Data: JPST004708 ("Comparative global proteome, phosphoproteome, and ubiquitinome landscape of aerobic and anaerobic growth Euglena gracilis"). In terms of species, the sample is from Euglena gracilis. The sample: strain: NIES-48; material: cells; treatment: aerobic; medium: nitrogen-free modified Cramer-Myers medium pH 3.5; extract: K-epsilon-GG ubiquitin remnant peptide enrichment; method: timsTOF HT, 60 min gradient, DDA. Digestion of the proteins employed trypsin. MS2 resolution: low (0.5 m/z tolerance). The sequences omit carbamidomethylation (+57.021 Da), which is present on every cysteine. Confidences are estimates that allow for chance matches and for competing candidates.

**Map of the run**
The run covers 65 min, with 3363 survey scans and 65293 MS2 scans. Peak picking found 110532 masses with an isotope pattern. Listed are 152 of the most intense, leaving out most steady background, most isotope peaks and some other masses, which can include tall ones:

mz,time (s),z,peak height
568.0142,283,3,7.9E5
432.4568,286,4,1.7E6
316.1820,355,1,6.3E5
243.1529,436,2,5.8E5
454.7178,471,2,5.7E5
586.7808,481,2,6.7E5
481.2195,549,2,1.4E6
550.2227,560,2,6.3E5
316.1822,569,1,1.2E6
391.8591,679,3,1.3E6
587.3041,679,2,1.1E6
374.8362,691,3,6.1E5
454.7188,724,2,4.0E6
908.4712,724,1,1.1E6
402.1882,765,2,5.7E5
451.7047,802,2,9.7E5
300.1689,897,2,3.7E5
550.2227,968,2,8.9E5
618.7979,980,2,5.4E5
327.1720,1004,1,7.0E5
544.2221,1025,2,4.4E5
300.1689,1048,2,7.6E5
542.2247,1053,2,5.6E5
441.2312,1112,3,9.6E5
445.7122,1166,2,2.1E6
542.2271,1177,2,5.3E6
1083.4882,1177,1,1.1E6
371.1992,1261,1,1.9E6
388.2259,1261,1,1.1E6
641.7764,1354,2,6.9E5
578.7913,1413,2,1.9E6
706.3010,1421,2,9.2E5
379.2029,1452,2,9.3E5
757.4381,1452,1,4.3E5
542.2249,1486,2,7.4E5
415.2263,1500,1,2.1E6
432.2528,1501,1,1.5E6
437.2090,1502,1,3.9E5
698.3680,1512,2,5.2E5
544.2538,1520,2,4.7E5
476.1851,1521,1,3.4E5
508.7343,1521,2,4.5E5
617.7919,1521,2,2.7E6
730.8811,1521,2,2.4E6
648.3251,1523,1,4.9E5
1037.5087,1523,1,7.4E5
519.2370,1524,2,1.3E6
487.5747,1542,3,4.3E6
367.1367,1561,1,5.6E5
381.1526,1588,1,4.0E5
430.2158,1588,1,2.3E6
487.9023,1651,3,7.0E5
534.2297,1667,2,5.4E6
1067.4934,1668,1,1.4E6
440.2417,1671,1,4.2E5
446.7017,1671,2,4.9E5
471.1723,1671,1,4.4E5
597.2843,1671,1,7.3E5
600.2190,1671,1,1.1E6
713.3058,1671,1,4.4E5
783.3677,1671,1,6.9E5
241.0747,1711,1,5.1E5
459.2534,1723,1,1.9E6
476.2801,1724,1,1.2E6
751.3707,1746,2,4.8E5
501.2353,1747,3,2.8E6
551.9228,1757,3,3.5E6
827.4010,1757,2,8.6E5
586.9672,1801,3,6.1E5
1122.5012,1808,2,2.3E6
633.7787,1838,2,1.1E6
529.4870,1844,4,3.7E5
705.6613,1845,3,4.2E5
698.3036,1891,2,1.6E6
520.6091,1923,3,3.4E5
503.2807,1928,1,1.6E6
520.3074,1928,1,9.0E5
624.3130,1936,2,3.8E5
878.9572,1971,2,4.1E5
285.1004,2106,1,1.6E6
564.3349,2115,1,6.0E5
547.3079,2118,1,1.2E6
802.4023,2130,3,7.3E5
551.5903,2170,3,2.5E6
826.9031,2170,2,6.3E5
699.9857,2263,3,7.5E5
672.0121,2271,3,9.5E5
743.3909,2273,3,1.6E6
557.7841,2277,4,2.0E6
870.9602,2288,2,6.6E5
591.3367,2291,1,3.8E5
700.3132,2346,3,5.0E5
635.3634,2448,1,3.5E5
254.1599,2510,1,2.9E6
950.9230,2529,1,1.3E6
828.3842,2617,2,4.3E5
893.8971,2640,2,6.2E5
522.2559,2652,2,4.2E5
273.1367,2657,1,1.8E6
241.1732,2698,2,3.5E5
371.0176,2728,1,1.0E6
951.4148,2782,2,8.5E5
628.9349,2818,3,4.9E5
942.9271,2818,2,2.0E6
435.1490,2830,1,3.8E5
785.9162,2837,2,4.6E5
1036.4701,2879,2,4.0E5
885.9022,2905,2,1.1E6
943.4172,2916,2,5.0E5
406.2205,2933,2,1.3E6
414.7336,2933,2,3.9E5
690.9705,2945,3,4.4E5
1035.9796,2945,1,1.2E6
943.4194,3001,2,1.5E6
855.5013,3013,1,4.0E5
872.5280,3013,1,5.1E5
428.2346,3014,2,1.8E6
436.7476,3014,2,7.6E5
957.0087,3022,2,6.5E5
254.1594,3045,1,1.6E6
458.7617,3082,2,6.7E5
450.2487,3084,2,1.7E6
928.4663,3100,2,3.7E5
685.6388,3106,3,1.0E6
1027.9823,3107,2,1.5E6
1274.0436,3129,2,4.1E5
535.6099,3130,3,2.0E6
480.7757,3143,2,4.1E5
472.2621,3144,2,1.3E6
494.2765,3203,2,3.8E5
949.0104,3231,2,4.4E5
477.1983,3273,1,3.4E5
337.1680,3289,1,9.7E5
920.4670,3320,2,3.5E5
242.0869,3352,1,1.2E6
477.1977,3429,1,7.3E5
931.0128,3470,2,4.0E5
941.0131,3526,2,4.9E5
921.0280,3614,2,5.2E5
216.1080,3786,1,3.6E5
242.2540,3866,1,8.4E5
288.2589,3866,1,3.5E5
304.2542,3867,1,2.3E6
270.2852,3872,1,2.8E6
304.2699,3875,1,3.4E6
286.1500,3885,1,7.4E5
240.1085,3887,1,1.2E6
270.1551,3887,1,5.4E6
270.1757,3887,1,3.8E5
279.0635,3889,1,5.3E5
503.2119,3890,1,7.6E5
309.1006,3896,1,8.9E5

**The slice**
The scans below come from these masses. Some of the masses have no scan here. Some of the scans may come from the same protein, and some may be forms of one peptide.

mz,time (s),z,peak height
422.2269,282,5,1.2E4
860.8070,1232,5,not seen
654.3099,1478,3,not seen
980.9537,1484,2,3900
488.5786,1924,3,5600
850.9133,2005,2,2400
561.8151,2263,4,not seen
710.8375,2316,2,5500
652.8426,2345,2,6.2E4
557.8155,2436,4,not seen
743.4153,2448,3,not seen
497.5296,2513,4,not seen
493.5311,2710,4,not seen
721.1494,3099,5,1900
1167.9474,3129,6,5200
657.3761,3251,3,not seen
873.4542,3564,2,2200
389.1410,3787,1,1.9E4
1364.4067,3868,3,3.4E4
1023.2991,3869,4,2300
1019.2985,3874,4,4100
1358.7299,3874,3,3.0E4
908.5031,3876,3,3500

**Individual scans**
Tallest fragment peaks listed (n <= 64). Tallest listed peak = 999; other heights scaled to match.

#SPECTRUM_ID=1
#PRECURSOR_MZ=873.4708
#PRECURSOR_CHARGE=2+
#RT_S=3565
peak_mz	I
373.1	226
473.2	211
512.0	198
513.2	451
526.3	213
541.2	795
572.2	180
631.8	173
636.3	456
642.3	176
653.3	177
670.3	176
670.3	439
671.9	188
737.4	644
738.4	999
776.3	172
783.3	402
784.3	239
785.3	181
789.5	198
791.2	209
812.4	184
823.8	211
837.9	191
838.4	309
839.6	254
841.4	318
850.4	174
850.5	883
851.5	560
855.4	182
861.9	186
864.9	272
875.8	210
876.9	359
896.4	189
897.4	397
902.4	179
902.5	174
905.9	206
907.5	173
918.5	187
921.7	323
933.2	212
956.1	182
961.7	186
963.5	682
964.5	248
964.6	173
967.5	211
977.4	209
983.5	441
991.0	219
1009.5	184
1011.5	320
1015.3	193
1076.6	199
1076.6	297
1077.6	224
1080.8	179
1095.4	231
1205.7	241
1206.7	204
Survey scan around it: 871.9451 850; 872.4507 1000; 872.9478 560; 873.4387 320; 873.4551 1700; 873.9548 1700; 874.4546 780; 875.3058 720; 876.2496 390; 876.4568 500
Peak assignments: 473.2 is y5 | 636.3 is y6 | 737.4 is y7 | 850.5 is y8 | 963.5 is y9 | 1076.6 is y10 | 1205.7 is y11 | 789.5 is y14^2 | 838.4 is y15^2 | 541.2 is b5 | 670.3 is b6 | 783.3 is b7 | 896.4 is b8 | 1009.5 is b9 | 513.2 is a5 | 642.3 is a6 | 784.3 is b7+i | 851.5 is y8+i | 964.5 is y9+i | 1077.6 is y10+i | 1206.7 is y11+i
Peptide call: APEGWELLLTYIGGAR, almost certain
Protein: Protoporphyrinogen oxidase (F5BT24, Euglena gracilis)

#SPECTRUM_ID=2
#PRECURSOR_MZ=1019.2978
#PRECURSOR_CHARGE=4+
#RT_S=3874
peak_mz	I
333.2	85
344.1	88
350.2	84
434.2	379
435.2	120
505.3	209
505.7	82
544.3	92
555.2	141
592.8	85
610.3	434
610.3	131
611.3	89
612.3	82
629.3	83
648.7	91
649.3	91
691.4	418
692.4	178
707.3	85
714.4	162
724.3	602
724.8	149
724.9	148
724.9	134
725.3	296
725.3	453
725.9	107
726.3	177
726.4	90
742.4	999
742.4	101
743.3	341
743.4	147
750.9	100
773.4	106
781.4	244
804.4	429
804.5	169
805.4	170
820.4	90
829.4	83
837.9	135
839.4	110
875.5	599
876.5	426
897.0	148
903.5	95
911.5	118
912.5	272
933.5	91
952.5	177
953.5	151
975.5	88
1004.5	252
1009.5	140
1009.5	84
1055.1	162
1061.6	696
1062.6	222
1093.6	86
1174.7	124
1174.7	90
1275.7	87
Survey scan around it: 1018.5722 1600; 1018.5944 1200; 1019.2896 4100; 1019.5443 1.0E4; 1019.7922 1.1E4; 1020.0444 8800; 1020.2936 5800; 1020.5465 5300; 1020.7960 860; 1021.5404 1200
Peak assignments: 333.2 is y3 | 434.2 is y4 | 505.3 is y5 | 691.4 is y6 | 804.4 is y7 | 875.5 is y8 | 1061.6 is y9 | 1174.7 is y10 | 1275.7 is y11 | 629.3 is b7 | 742.4 is b8 | 839.4 is b9 | 952.5 is b10 | 1009.5 is b11 | 911.5 is b18^2 | 1004.5 is b19^2 | 555.2 is b6-NH3 | 724.3 is b8-H2O | 544.3 is a6 | 714.4 is a8 | 435.2 is y4+i | 692.4 is y6+i | 876.5 is y8+i | 1062.6 is y9+i
Peptide call: LNGEGTGLPLGINDPILFWVMLTVFTTIWALWATSVK, highly likely
Protein: PSII 6.1 kDa protein (psbW, D8VER0, Euglena gracilis)

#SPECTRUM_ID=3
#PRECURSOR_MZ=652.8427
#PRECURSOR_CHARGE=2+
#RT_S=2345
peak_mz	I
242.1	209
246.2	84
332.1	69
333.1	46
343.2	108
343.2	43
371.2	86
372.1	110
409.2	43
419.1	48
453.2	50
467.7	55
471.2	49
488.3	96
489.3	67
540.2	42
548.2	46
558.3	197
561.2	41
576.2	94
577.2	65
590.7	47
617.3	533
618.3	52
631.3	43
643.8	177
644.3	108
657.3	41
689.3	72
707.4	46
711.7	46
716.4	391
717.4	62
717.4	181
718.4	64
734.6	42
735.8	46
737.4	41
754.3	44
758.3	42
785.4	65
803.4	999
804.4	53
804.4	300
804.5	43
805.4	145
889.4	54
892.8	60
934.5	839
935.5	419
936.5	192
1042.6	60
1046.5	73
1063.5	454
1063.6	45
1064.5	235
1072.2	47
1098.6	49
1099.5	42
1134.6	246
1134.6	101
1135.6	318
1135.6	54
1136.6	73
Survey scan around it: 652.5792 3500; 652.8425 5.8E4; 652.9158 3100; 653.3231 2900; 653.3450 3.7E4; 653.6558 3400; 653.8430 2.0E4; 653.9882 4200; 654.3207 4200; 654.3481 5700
Peak assignments: 246.2 is y2 | 488.3 is y4 | 617.3 is y5 | 716.4 is y6 | 803.4 is y7 | 934.5 is y8 | 467.7 is y8^2 | 1063.5 is y9 | 1134.6 is y10 | 242.1 is b3 | 371.2 is b4 | 471.2 is y4-NH3 | 785.4 is y7-H2O | 1046.5 is y9-NH3 | 343.2 is a4 | 561.2 is a6 | 643.8 is precursor-H2O^2 | 618.3 is y5+i | 717.4 is y6+i | 804.4 is y7+i | 935.5 is y8+i
Peptide call: GIAEMSVEEIVK, almost certain
Protein: Protoporphyrinogen oxidase (F5BT24, Euglena gracilis)

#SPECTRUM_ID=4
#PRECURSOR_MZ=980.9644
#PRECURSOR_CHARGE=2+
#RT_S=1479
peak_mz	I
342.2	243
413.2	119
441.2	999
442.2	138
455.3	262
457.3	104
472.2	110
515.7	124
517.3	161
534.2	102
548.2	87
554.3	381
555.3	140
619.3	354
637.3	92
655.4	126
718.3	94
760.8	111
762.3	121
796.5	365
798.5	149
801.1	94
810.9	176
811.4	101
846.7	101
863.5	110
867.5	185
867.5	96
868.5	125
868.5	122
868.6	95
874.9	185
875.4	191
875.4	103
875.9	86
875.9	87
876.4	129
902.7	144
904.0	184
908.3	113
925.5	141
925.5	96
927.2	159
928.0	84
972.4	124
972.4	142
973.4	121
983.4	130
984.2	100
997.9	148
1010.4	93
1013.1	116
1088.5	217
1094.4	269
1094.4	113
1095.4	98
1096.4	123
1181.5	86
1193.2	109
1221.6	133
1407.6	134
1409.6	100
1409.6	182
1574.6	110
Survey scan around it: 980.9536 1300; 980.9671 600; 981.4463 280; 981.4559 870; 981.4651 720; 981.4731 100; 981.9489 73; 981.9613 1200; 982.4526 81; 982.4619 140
Peak assignments: 548.2 is y4 | 619.3 is y5 | 908.3 is y7 | 1094.4 is y9 | 1407.6 is y11 | 760.8 is y12^2 | 874.9 is y14^2 | 342.2 is b3 | 441.2 is b4 | 554.3 is b5 | 796.5 is b6 | 867.5 is b7 | 413.2 is a4 | 442.2 is b4+i | 555.3 is b5+i
Peptide call: VIEVLK(gg)AGECEADEER, almost certain
Protein: 60S large subunit ribosomal protein P2 (A0A7L5NVS3, Euglena gracilis)

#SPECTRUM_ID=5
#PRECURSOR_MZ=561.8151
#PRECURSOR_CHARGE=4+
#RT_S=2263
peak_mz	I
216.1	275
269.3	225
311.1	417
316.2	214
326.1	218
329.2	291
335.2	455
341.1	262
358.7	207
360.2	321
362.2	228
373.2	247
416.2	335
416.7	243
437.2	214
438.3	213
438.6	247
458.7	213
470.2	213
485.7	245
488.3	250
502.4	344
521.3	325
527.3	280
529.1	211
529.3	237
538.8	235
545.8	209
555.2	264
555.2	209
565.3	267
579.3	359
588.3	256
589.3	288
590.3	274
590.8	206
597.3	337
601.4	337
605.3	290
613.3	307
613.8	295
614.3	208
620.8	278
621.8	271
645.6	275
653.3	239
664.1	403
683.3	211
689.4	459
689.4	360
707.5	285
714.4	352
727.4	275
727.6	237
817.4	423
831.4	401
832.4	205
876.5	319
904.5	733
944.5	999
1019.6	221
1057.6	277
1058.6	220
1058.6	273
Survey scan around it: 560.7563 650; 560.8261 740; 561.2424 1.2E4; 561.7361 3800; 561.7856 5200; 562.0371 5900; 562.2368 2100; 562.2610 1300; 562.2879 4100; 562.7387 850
Peak assignments: 588.3 is y5 | 689.4 is y6 | 817.4 is y8 | 904.5 is y9 | 707.5 is y14^2 | 597.3 is b5 | 335.2 is b6^2 | 831.4 is b7 | 416.2 is b7^2 | 944.5 is b8 | 1057.6 is b9 | 529.3 is b9^2 | 714.4 is b13^2 | 579.3 is b10^2 or b5-H2O | 605.3 is b11-H2O^2 or y18-H2O^3 | 832.4 is b7+i | 1058.6 is b9+i
Peptide call: M(ox)KHIAAYLLVALSGATPSKEK, almost certain
Protein: 60S large subunit ribosomal protein P2 (A0A7L5NVS3, Euglena gracilis)

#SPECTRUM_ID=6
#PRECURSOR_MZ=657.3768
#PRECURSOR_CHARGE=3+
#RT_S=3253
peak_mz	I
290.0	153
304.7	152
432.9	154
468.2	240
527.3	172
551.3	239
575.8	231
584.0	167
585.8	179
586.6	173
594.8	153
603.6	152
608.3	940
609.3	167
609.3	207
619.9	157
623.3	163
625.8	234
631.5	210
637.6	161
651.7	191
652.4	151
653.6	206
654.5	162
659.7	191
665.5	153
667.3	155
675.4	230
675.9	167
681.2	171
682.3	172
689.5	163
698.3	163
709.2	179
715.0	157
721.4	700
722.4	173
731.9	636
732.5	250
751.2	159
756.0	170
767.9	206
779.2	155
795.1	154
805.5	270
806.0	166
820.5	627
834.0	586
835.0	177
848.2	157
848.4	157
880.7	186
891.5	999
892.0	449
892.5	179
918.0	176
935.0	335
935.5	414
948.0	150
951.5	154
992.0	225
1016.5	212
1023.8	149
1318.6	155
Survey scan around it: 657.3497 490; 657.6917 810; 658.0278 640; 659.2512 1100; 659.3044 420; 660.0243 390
Peak assignments: 551.3 is y4 | 608.3 is y5 | 304.7 is y5^2 | 721.4 is y6 | 820.5 is y7 | 675.4 is y11^2 | 731.9 is y12^2 | 805.5 is y13^2 | 834.0 is y14^2 | 891.5 is y15^2 | 935.5 is y16^2 | 575.8 is b10^2 | 625.8 is b11^2 | 682.3 is b12^2 | 651.7 is precursor-H2O^3 | 609.3 is y5+i | 722.4 is y6+i
Peptide call: TSDGFLLRIFVIGFTKR, almost certain
Protein: Small ribosomal subunit protein eS1 (A0A7L5NWN2, Euglena gracilis)

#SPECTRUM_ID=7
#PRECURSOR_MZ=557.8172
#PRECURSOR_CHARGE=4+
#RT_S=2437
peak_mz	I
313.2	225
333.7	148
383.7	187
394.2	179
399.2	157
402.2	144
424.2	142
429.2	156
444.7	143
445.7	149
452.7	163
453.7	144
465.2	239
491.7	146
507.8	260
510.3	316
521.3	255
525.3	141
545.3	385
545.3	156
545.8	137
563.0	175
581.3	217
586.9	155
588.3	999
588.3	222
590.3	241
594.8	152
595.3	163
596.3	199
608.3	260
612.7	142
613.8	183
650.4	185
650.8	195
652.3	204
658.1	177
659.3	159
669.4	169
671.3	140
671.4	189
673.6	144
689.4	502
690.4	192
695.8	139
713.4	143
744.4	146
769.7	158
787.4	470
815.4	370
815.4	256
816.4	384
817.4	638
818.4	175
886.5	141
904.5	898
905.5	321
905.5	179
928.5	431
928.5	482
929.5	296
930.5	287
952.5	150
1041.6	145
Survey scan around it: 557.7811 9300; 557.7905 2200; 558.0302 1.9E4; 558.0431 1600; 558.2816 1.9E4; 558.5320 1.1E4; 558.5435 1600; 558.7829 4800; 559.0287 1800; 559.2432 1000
Compared with scan 5, the neutral mass is about 15.99 Da lighter. The peaks in common include scan 5's y5, y6, y8 and y9. Shifted by that mass, divided by the ion's charge: that scan's b5 to 581.3, b7 to 815.4, b8 to 928.5, b9^2 to 521.3.
Peak assignments: 588.3 is y5 | 689.4 is y6 | 817.4 is y8 | 904.5 is y9 | 545.3 is y11^2 | 594.8 is y12^2 | 650.8 is y13^2 | 510.3 is b4 | 581.3 is b5 | 652.3 is b6 | 815.4 is b7 | 928.5 is b8 | 521.3 is b9^2 | 671.4 is y6-H2O | 787.4 is a7 | 1041.6 is b9 or b20^2 | 690.4 is y6+i | 818.4 is y8+i | 905.5 is y9+i | 929.5 is b8+i
Peptide call: MKHIAAYLLVALSGATPSKEK, almost certain
Protein: 60S large subunit ribosomal protein P2 (A0A7L5NVS3, Euglena gracilis)

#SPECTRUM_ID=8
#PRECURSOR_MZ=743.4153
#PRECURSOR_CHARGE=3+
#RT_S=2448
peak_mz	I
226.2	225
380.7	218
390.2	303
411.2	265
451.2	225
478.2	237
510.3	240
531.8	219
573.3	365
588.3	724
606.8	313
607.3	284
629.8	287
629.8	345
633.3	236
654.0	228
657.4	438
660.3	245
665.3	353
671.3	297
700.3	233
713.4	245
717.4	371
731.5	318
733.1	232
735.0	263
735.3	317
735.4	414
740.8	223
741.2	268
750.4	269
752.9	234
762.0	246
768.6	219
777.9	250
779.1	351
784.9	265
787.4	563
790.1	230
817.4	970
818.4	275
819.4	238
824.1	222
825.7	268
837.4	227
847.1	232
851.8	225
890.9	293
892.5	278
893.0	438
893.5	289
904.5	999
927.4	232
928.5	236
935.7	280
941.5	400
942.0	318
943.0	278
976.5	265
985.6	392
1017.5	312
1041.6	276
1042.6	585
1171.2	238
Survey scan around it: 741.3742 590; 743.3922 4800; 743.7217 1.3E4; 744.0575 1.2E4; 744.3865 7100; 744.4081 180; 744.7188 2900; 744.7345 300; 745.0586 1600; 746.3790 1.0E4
The same neutral mass as scan 7, at another charge and at about the same time. Recurring here: that scan's b4, b8, y5, y8 and y9.
Peak assignments: 588.3 is y5 | 380.7 is y7^2 | 817.4 is y8 | 904.5 is y9 | 1017.5 is y10 | 985.6 is y19^2 | 657.4 is y19^3 | 510.3 is b4 | 928.5 is b8 | 606.8 is b11^2 | 735.4 is b14^2 | 671.3 is y6-H2O | 654.0 is b12-H2O^2 | 1041.6 is b9 or b20^2 | 818.4 is y8+i
Peptide call: MKHIAAYLLVALSGATPSKEK, almost certain
Protein: 60S large subunit ribosomal protein P2 (A0A7L5NVS3, Euglena gracilis)

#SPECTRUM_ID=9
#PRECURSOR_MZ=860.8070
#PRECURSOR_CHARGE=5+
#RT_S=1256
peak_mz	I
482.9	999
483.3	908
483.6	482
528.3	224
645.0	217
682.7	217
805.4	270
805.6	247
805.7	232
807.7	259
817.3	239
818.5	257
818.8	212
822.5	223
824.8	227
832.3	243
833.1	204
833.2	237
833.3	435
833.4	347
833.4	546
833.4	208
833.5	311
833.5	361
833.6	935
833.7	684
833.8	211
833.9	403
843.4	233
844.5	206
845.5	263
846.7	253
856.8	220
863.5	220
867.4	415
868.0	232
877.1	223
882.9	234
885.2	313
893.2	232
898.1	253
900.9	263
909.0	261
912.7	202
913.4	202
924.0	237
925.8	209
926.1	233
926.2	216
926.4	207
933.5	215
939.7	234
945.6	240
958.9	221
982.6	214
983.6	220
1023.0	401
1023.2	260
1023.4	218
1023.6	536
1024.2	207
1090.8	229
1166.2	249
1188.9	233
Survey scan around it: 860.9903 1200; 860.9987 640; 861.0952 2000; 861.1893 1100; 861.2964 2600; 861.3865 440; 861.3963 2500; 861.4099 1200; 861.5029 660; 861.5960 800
Peak assignments: no ion series assigned
Peptide call: no reliable match

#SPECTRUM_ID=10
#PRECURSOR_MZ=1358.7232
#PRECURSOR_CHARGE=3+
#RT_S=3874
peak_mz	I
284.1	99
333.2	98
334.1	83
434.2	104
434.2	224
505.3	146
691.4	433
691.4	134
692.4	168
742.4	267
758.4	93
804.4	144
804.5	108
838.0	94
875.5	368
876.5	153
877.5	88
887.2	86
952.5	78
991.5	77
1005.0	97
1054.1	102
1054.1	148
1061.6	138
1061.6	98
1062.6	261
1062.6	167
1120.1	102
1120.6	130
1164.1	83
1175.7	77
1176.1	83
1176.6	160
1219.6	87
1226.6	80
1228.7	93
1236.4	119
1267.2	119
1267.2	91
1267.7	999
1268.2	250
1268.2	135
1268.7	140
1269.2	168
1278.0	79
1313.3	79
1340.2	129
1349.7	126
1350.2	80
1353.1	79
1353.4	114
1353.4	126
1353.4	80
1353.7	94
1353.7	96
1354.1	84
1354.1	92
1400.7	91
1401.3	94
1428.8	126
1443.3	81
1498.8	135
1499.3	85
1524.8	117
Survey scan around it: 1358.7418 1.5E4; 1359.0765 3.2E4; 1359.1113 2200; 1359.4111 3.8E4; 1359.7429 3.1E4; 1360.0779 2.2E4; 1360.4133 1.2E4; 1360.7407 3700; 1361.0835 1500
The same neutral mass as scan 2, at another charge and at about the same time. Recurring here: that scan's b10, y3, y4, y5, y6, y7, y8 and y9.
Peak assignments: 333.2 is y3 | 434.2 is y4 | 505.3 is y5 | 691.4 is y6 | 804.4 is y7 | 875.5 is y8 | 1061.6 is y9 | 742.4 is b8 | 952.5 is b10 | 1005.0 is b19^2 | 1054.1 is b20^2 | 1120.1 is b21^2 | 1176.1 is b22^2 | 1226.6 is b23^2 | 1349.7 is b25^2 | 1400.7 is b26^2 | 991.5 is b11-H2O | 1219.6 is b13-NH3 | 1267.2 is b24-H2O^2 | 876.5 is y8+i
Peptide call: LNGEGTGLPLGINDPILFWVMLTVFTTIWALWATSVK, highly likely
Protein: PSII 6.1 kDa protein (psbW, D8VER0, Euglena gracilis)

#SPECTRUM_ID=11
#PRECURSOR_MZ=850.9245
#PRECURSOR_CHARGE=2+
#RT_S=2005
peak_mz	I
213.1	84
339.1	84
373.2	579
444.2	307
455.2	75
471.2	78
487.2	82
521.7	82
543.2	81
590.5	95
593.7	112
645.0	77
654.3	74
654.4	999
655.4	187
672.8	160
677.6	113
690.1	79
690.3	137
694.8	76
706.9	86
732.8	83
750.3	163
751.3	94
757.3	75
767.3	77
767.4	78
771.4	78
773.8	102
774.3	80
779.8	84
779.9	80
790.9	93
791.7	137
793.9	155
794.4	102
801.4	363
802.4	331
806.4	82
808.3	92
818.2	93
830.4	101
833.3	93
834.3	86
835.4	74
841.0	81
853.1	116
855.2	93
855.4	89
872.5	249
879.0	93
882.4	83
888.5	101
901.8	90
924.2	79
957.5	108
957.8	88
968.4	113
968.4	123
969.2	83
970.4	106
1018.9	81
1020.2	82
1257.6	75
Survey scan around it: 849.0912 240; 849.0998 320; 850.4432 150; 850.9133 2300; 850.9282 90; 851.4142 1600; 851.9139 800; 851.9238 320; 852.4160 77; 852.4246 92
Peak assignments: 373.2 is y3 | 444.2 is y4 | 654.4 is y6 | 801.4 is y7 | 872.5 is y8 | 779.9 is y13^2 | 1257.6 is b10 | 855.4 is y8-NH3 | 455.2 is b4-NH3 | 882.4 is b7-H2O | 655.4 is y6+i
Peptide call: (ac)-TDVNDK(gg)AFPLAPEK, almost certain
Protein: H/ACA ribonucleoprotein complex subunit 2 (Q4VG17, Euglena gracilis)

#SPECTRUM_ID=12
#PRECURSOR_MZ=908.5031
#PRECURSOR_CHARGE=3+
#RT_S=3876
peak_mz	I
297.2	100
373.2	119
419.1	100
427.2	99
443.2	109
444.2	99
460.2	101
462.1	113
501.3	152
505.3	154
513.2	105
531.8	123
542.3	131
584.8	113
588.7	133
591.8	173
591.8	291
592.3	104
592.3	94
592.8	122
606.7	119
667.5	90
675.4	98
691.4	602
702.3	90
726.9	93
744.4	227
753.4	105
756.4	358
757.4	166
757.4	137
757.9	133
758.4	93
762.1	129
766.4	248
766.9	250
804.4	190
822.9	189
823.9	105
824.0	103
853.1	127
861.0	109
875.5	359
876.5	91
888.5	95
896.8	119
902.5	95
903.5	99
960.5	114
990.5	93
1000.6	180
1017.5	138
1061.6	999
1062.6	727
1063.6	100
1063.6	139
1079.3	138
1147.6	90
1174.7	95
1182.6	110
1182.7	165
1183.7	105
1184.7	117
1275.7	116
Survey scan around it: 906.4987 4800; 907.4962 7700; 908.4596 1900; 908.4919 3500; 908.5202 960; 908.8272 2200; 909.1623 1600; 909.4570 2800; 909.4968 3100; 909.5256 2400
Against scan 10, the neutral mass is about 1350.66 Da lighter. Recurring here: scan 10's y5, y6, y7, y8 and y9.
Peak assignments: 505.3 is y5 | 691.4 is y6 | 804.4 is y7 | 875.5 is y8 | 1061.6 is y9 | 1174.7 is y10 | 1275.7 is y11 | 756.4 is b6 | 1000.6 is b8 | 960.5 is b16^2 | 1017.5 is b17^2 | 1182.7 is b10-H2O | 766.4 is b13-H2O^2 | 822.9 is b14-H2O^2 | 902.5 is precursor-H2O^3 | 757.4 is b6+i | 876.5 is y8+i | 1062.6 is y9+i | 1183.7 is b10-H2O+i
Peptide call: PILFWVMLTVFTTIWALWATSVK, highly likely
Protein: PSII 6.1 kDa protein (psbW, D8VER0, Euglena gracilis)

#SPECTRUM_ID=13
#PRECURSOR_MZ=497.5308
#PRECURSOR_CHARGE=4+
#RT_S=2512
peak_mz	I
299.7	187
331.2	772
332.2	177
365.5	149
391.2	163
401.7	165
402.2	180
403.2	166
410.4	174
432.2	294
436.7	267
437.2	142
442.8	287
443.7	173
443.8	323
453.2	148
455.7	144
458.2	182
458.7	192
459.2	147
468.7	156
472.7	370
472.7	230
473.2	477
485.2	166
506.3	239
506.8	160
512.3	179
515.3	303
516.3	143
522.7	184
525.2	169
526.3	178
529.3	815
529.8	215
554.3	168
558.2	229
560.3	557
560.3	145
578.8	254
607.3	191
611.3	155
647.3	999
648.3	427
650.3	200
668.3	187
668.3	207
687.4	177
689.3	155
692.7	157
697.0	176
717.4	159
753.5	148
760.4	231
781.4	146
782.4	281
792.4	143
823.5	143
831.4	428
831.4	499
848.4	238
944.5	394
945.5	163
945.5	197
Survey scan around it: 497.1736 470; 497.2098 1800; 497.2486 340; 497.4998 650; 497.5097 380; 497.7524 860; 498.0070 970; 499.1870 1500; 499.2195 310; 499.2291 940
Against scan 5, the neutral mass is about 257.14 Da lighter. Shared peaks include that scan's b8 and b9^2. Shifted by that mass: scan 5's y5 to 331.2 (y3 here), y6 to 432.2 (y4 here), y8 to 560.3 (y6 here), y9 to 647.3 (y7 here).
Peak assignments: 331.2 is y3 | 432.2 is y4 | 560.3 is y6 | 647.3 is y7 | 760.4 is y8 | 526.3 is b4 | 668.3 is b6 | 944.5 is b8 | 473.2 is b8^2 | 529.3 is b9^2 | 485.2 is y5-H2O | 650.3 is b6-H2O | 578.8 is y12^2 or b10^2 | 831.4 is y9 or b7 | 648.3 is y7+i | 945.5 is b8+i
Peptide call: M(ox)KHIAAYLLVALSGATPSK, almost certain
Protein: 60S large subunit ribosomal protein P2 (A0A7L5NVS3, Euglena gracilis)

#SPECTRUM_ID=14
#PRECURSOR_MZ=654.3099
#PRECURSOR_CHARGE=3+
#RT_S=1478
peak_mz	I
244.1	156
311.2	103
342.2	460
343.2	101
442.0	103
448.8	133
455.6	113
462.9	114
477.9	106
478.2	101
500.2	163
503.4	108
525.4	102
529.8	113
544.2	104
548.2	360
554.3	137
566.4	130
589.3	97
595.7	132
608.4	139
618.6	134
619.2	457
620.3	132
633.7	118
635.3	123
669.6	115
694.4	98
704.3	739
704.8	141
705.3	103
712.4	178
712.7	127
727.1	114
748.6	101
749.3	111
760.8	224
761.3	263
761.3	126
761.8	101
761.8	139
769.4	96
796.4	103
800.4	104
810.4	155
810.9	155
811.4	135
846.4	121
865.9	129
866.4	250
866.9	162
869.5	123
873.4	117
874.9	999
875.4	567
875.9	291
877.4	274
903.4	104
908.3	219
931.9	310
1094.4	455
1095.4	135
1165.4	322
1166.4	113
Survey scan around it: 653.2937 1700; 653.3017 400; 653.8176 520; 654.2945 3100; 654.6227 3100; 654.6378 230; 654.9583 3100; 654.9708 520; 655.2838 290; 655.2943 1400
Same neutral mass as scan 4, at another charge and at about the same time. The peaks in common include that scan's b5, b6, y4, y5, y7, y9, y12^2 and y14^2.
Peak assignments: 548.2 is y4 | 619.2 is y5 | 908.3 is y7 | 1094.4 is y9 | 1165.4 is y10 | 704.3 is y11^2 | 761.3 is y12^2 | 810.4 is y13^2 | 874.9 is y14^2 | 931.9 is y15^2 | 342.2 is b3 | 554.3 is b5 | 796.4 is b6 | 462.9 is b8^2 | 620.3 is y5+i | 1095.4 is y9+i | 1166.4 is y10+i
Peptide call: VIEVLK(gg)AGECEADEER, almost certain
Protein: 60S large subunit ribosomal protein P2 (A0A7L5NVS3, Euglena gracilis)

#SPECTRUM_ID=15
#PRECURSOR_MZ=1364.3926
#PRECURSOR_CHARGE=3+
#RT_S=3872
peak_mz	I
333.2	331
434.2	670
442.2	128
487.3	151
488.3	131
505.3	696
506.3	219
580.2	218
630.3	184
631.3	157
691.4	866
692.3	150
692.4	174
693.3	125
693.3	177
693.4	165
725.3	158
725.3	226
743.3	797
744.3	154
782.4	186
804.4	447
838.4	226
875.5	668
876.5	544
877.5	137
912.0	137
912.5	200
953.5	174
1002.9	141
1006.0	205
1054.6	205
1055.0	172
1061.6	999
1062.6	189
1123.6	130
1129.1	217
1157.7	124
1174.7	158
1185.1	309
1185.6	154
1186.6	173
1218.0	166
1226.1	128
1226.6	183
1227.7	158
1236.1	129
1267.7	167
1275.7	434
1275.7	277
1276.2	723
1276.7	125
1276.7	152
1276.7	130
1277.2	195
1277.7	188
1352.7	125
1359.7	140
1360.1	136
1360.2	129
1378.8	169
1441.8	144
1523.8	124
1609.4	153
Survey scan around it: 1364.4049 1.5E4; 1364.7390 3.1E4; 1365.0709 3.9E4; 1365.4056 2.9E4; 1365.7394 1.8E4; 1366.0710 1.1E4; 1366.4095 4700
Relative to scan 2, the neutral mass is about 16.99 Da heavier. The peaks in common include scan 2's y4, y5, y6, y7, y8, y9, y10 and y11.
Peak assignments: 333.2 is y3 | 434.2 is y4 | 505.3 is y5 | 691.4 is y6 | 804.4 is y7 | 875.5 is y8 | 1061.6 is y9 | 1174.7 is y10 | 1275.7 is y11 | 1523.8 is y13 | 630.3 is b7 | 743.3 is b8 | 953.5 is b10 | 1123.6 is b12 | 1352.7 is b14 | 912.5 is b18^2 | 1054.6 is b20^2 | 1185.1 is b22^2 | 487.3 is y5-H2O | 1157.7 is y10-NH3 | 1359.7 is y12-NH3 | 725.3 is b8-H2O | 1226.1 is b23-H2O^2 | 506.3 is y5+i | 692.3 is y6+i | 744.3 is b8+i | 1062.6 is y9+i
Peptide call: LN(deam)GEGTGLPLGINDPILFWVM(ox)LTVFTTIWALWATSVK, more likely than not
Protein: PSII 6.1 kDa protein (psbW, D8VER0, Euglena gracilis), if the peptide is right

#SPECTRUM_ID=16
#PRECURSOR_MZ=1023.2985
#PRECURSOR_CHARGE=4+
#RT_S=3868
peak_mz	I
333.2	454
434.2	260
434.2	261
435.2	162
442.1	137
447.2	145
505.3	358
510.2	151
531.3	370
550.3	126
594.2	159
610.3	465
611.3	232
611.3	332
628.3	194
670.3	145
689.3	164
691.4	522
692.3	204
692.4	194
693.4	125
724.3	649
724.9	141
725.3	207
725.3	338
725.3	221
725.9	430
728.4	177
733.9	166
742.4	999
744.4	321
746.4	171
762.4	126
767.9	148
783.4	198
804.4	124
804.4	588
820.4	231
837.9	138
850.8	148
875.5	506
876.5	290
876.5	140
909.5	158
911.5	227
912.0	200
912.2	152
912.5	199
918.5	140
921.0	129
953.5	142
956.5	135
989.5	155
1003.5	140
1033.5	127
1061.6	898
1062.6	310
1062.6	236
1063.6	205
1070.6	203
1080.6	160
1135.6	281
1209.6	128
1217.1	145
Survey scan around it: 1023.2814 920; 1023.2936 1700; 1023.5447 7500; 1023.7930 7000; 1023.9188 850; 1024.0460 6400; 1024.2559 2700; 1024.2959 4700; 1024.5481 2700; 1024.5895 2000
Compared with scan 2, this peptide measures about 16.00 Da heavier. The peaks in common include that scan's b18^2, y3, y4, y5, y6, y7, y8 and y9.
Peak assignments: 333.2 is y3 | 434.2 is y4 | 505.3 is y5 | 691.4 is y6 | 804.4 is y7 | 875.5 is y8 | 1061.6 is y9 | 531.3 is y9^2 | 762.4 is y13^2 | 1135.6 is y19^2 | 742.4 is b8 | 911.5 is b18^2 | 724.3 is b8-H2O | 692.3 is y6+i | 876.5 is y8+i | 1062.6 is y9+i
Peptide call: LNGEGTGLPLGINDPILFWVM(ox)LTVFTTIWALWATSVK, highly likely
Protein: PSII 6.1 kDa protein (psbW, D8VER0, Euglena gracilis)

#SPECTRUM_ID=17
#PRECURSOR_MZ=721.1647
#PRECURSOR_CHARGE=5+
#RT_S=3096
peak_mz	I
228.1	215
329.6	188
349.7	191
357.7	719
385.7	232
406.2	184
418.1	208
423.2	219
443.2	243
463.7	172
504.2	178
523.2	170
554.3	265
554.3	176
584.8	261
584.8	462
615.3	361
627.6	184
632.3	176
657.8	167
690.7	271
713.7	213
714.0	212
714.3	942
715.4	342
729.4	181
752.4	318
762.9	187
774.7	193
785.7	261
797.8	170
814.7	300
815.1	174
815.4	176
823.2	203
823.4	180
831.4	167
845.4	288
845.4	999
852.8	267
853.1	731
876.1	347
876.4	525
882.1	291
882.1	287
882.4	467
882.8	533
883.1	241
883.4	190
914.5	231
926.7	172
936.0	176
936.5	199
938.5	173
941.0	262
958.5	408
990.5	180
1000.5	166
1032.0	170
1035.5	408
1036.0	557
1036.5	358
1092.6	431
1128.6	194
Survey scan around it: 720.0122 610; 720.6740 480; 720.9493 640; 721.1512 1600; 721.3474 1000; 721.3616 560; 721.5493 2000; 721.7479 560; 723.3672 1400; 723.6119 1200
Peak assignments: no ion series assigned
Peptide call: no reliable match

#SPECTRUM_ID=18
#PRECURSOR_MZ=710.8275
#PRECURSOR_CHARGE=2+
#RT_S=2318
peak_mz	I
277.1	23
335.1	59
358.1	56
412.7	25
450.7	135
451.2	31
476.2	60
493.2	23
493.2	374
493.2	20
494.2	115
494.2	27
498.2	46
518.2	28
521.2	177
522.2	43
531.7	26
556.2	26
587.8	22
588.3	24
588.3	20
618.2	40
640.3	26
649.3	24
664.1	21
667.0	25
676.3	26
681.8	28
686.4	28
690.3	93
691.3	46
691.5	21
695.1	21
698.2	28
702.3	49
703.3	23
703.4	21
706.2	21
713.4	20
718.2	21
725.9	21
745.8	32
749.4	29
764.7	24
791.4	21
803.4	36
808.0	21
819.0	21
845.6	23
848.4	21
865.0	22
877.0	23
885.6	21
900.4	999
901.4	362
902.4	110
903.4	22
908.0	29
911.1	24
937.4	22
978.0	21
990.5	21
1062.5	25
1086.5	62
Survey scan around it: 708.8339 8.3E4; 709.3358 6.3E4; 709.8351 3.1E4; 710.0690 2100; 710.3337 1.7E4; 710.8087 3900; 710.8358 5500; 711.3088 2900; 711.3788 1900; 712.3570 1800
Peak assignments: 518.2 is y4 | 690.3 is y6 | 803.4 is y7 | 900.4 is y8 | 450.7 is y8^2 | 1086.5 is y9 | 335.1 is b4 | 521.2 is b5 | 618.2 is b6 | 713.4 is b7-H2O | 493.2 is a5 | 522.2 is b5+i | 691.3 is y6+i | 901.4 is y8+i
Peptide call: YGGGWPLGDDLDR, highly likely
Protein: Chlorophyll a/b binding protein (LHCPII, Q39726, Euglena gracilis)

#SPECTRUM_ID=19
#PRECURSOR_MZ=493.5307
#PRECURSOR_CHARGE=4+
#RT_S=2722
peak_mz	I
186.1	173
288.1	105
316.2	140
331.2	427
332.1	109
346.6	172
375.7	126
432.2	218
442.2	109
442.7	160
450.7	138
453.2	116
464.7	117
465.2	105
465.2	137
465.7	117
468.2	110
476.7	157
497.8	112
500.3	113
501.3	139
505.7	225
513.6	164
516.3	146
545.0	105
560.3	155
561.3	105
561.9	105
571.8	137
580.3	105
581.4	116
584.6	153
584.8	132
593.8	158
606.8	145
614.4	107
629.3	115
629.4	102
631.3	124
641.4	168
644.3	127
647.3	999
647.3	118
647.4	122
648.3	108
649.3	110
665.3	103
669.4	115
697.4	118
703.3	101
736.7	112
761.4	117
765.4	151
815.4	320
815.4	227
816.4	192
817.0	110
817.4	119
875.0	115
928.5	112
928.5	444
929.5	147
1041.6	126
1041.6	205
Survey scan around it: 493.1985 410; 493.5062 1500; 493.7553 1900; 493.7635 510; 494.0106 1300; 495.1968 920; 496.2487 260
Against scan 13, this peptide measures about 16.00 Da lighter. Recurring here: that scan's y3, y4, y6 and y7. Moved by the same mass: that scan's b8 to 928.5.
Peak assignments: 331.2 is y3 | 432.2 is y4 | 560.3 is y6 | 647.3 is y7 | 465.7 is y10^2 | 581.4 is b5 | 815.4 is b7 | 928.5 is b8 | 464.7 is b8^2 | 1041.6 is b9 | 606.8 is b11^2 | 629.3 is y7-H2O | 929.5 is b8+i
Peptide call: MKHIAAYLLVALSGATPSK, almost certain
Protein: 60S large subunit ribosomal protein P2 (A0A7L5NVS3, Euglena gracilis)

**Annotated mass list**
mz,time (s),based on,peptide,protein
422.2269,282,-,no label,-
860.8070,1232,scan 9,no label,-
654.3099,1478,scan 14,VIEVLK(gg)AGECEADEER,60S large subunit ribosomal protein P2 (A0A7L5NVS3)
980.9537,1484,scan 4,VIEVLK(gg)AGECEADEER,60S large subunit ribosomal protein P2 (A0A7L5NVS3)
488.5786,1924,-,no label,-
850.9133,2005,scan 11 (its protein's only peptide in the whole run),(ac)-TDVNDK(gg)AFPLAPEK,H/ACA ribonucleoprotein complex subunit 2 (Q4VG17) (rests on one peptide)
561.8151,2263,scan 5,M(ox)KHIAAYLLVALSGATPSKEK,60S large subunit ribosomal protein P2 (A0A7L5NVS3)
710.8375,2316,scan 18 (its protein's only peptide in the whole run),YGGGWPLGDDLDR,LHCPII (rests on one peptide)
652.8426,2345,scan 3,GIAEMSVEEIVK,Protoporphyrinogen oxidase (F5BT24)
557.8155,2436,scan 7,MKHIAAYLLVALSGATPSKEK,60S large subunit ribosomal protein P2 (A0A7L5NVS3)
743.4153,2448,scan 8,MKHIAAYLLVALSGATPSKEK,60S large subunit ribosomal protein P2 (A0A7L5NVS3)
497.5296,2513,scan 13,M(ox)KHIAAYLLVALSGATPSK,60S large subunit ribosomal protein P2 (A0A7L5NVS3)
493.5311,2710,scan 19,MKHIAAYLLVALSGATPSK,60S large subunit ribosomal protein P2 (A0A7L5NVS3)
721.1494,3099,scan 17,no label,-
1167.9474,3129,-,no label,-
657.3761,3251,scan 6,TSDGFLLRIFVIGFTKR,Small ribosomal subunit protein eS1 (A0A7L5NWN2)
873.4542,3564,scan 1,APEGWELLLTYIGGAR,Protoporphyrinogen oxidase (F5BT24)
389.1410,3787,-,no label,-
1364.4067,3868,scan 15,LN(deam)GEGTGLPLGINDPILFWVM(ox)LTVFTTIWALWATSVK (uncertain),"psbW, if the peptide is right"
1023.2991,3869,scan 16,LNGEGTGLPLGINDPILFWVM(ox)LTVFTTIWALWATSVK,psbW
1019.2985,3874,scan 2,LNGEGTGLPLGINDPILFWVMLTVFTTIWALWATSVK,psbW
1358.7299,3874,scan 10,LNGEGTGLPLGINDPILFWVMLTVFTTIWALWATSVK,psbW
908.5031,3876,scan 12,PILFWVMLTVFTTIWALWATSVK,psbW

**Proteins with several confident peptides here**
- Scans 1 and 3: 2 peptides of Protoporphyrinogen oxidase (F5BT24, Euglena gracilis). These scans cover residues 297-312 and 315-326 of its 367 residues.
- Scans 2, 10, 12 and 16: 2 peptides of PSII 6.1 kDa protein (psbW, D8VER0, Euglena gracilis). These scans cover residues 54-90 of its 105 residues. Scan 15 may belong here too.
- Scans 4, 5, 7, 8, 13, 14 and 19: 3 peptides of 60S large subunit ribosomal protein P2 (A0A7L5NVS3, Euglena gracilis). These scans cover residues 1-37 of its 111 residues.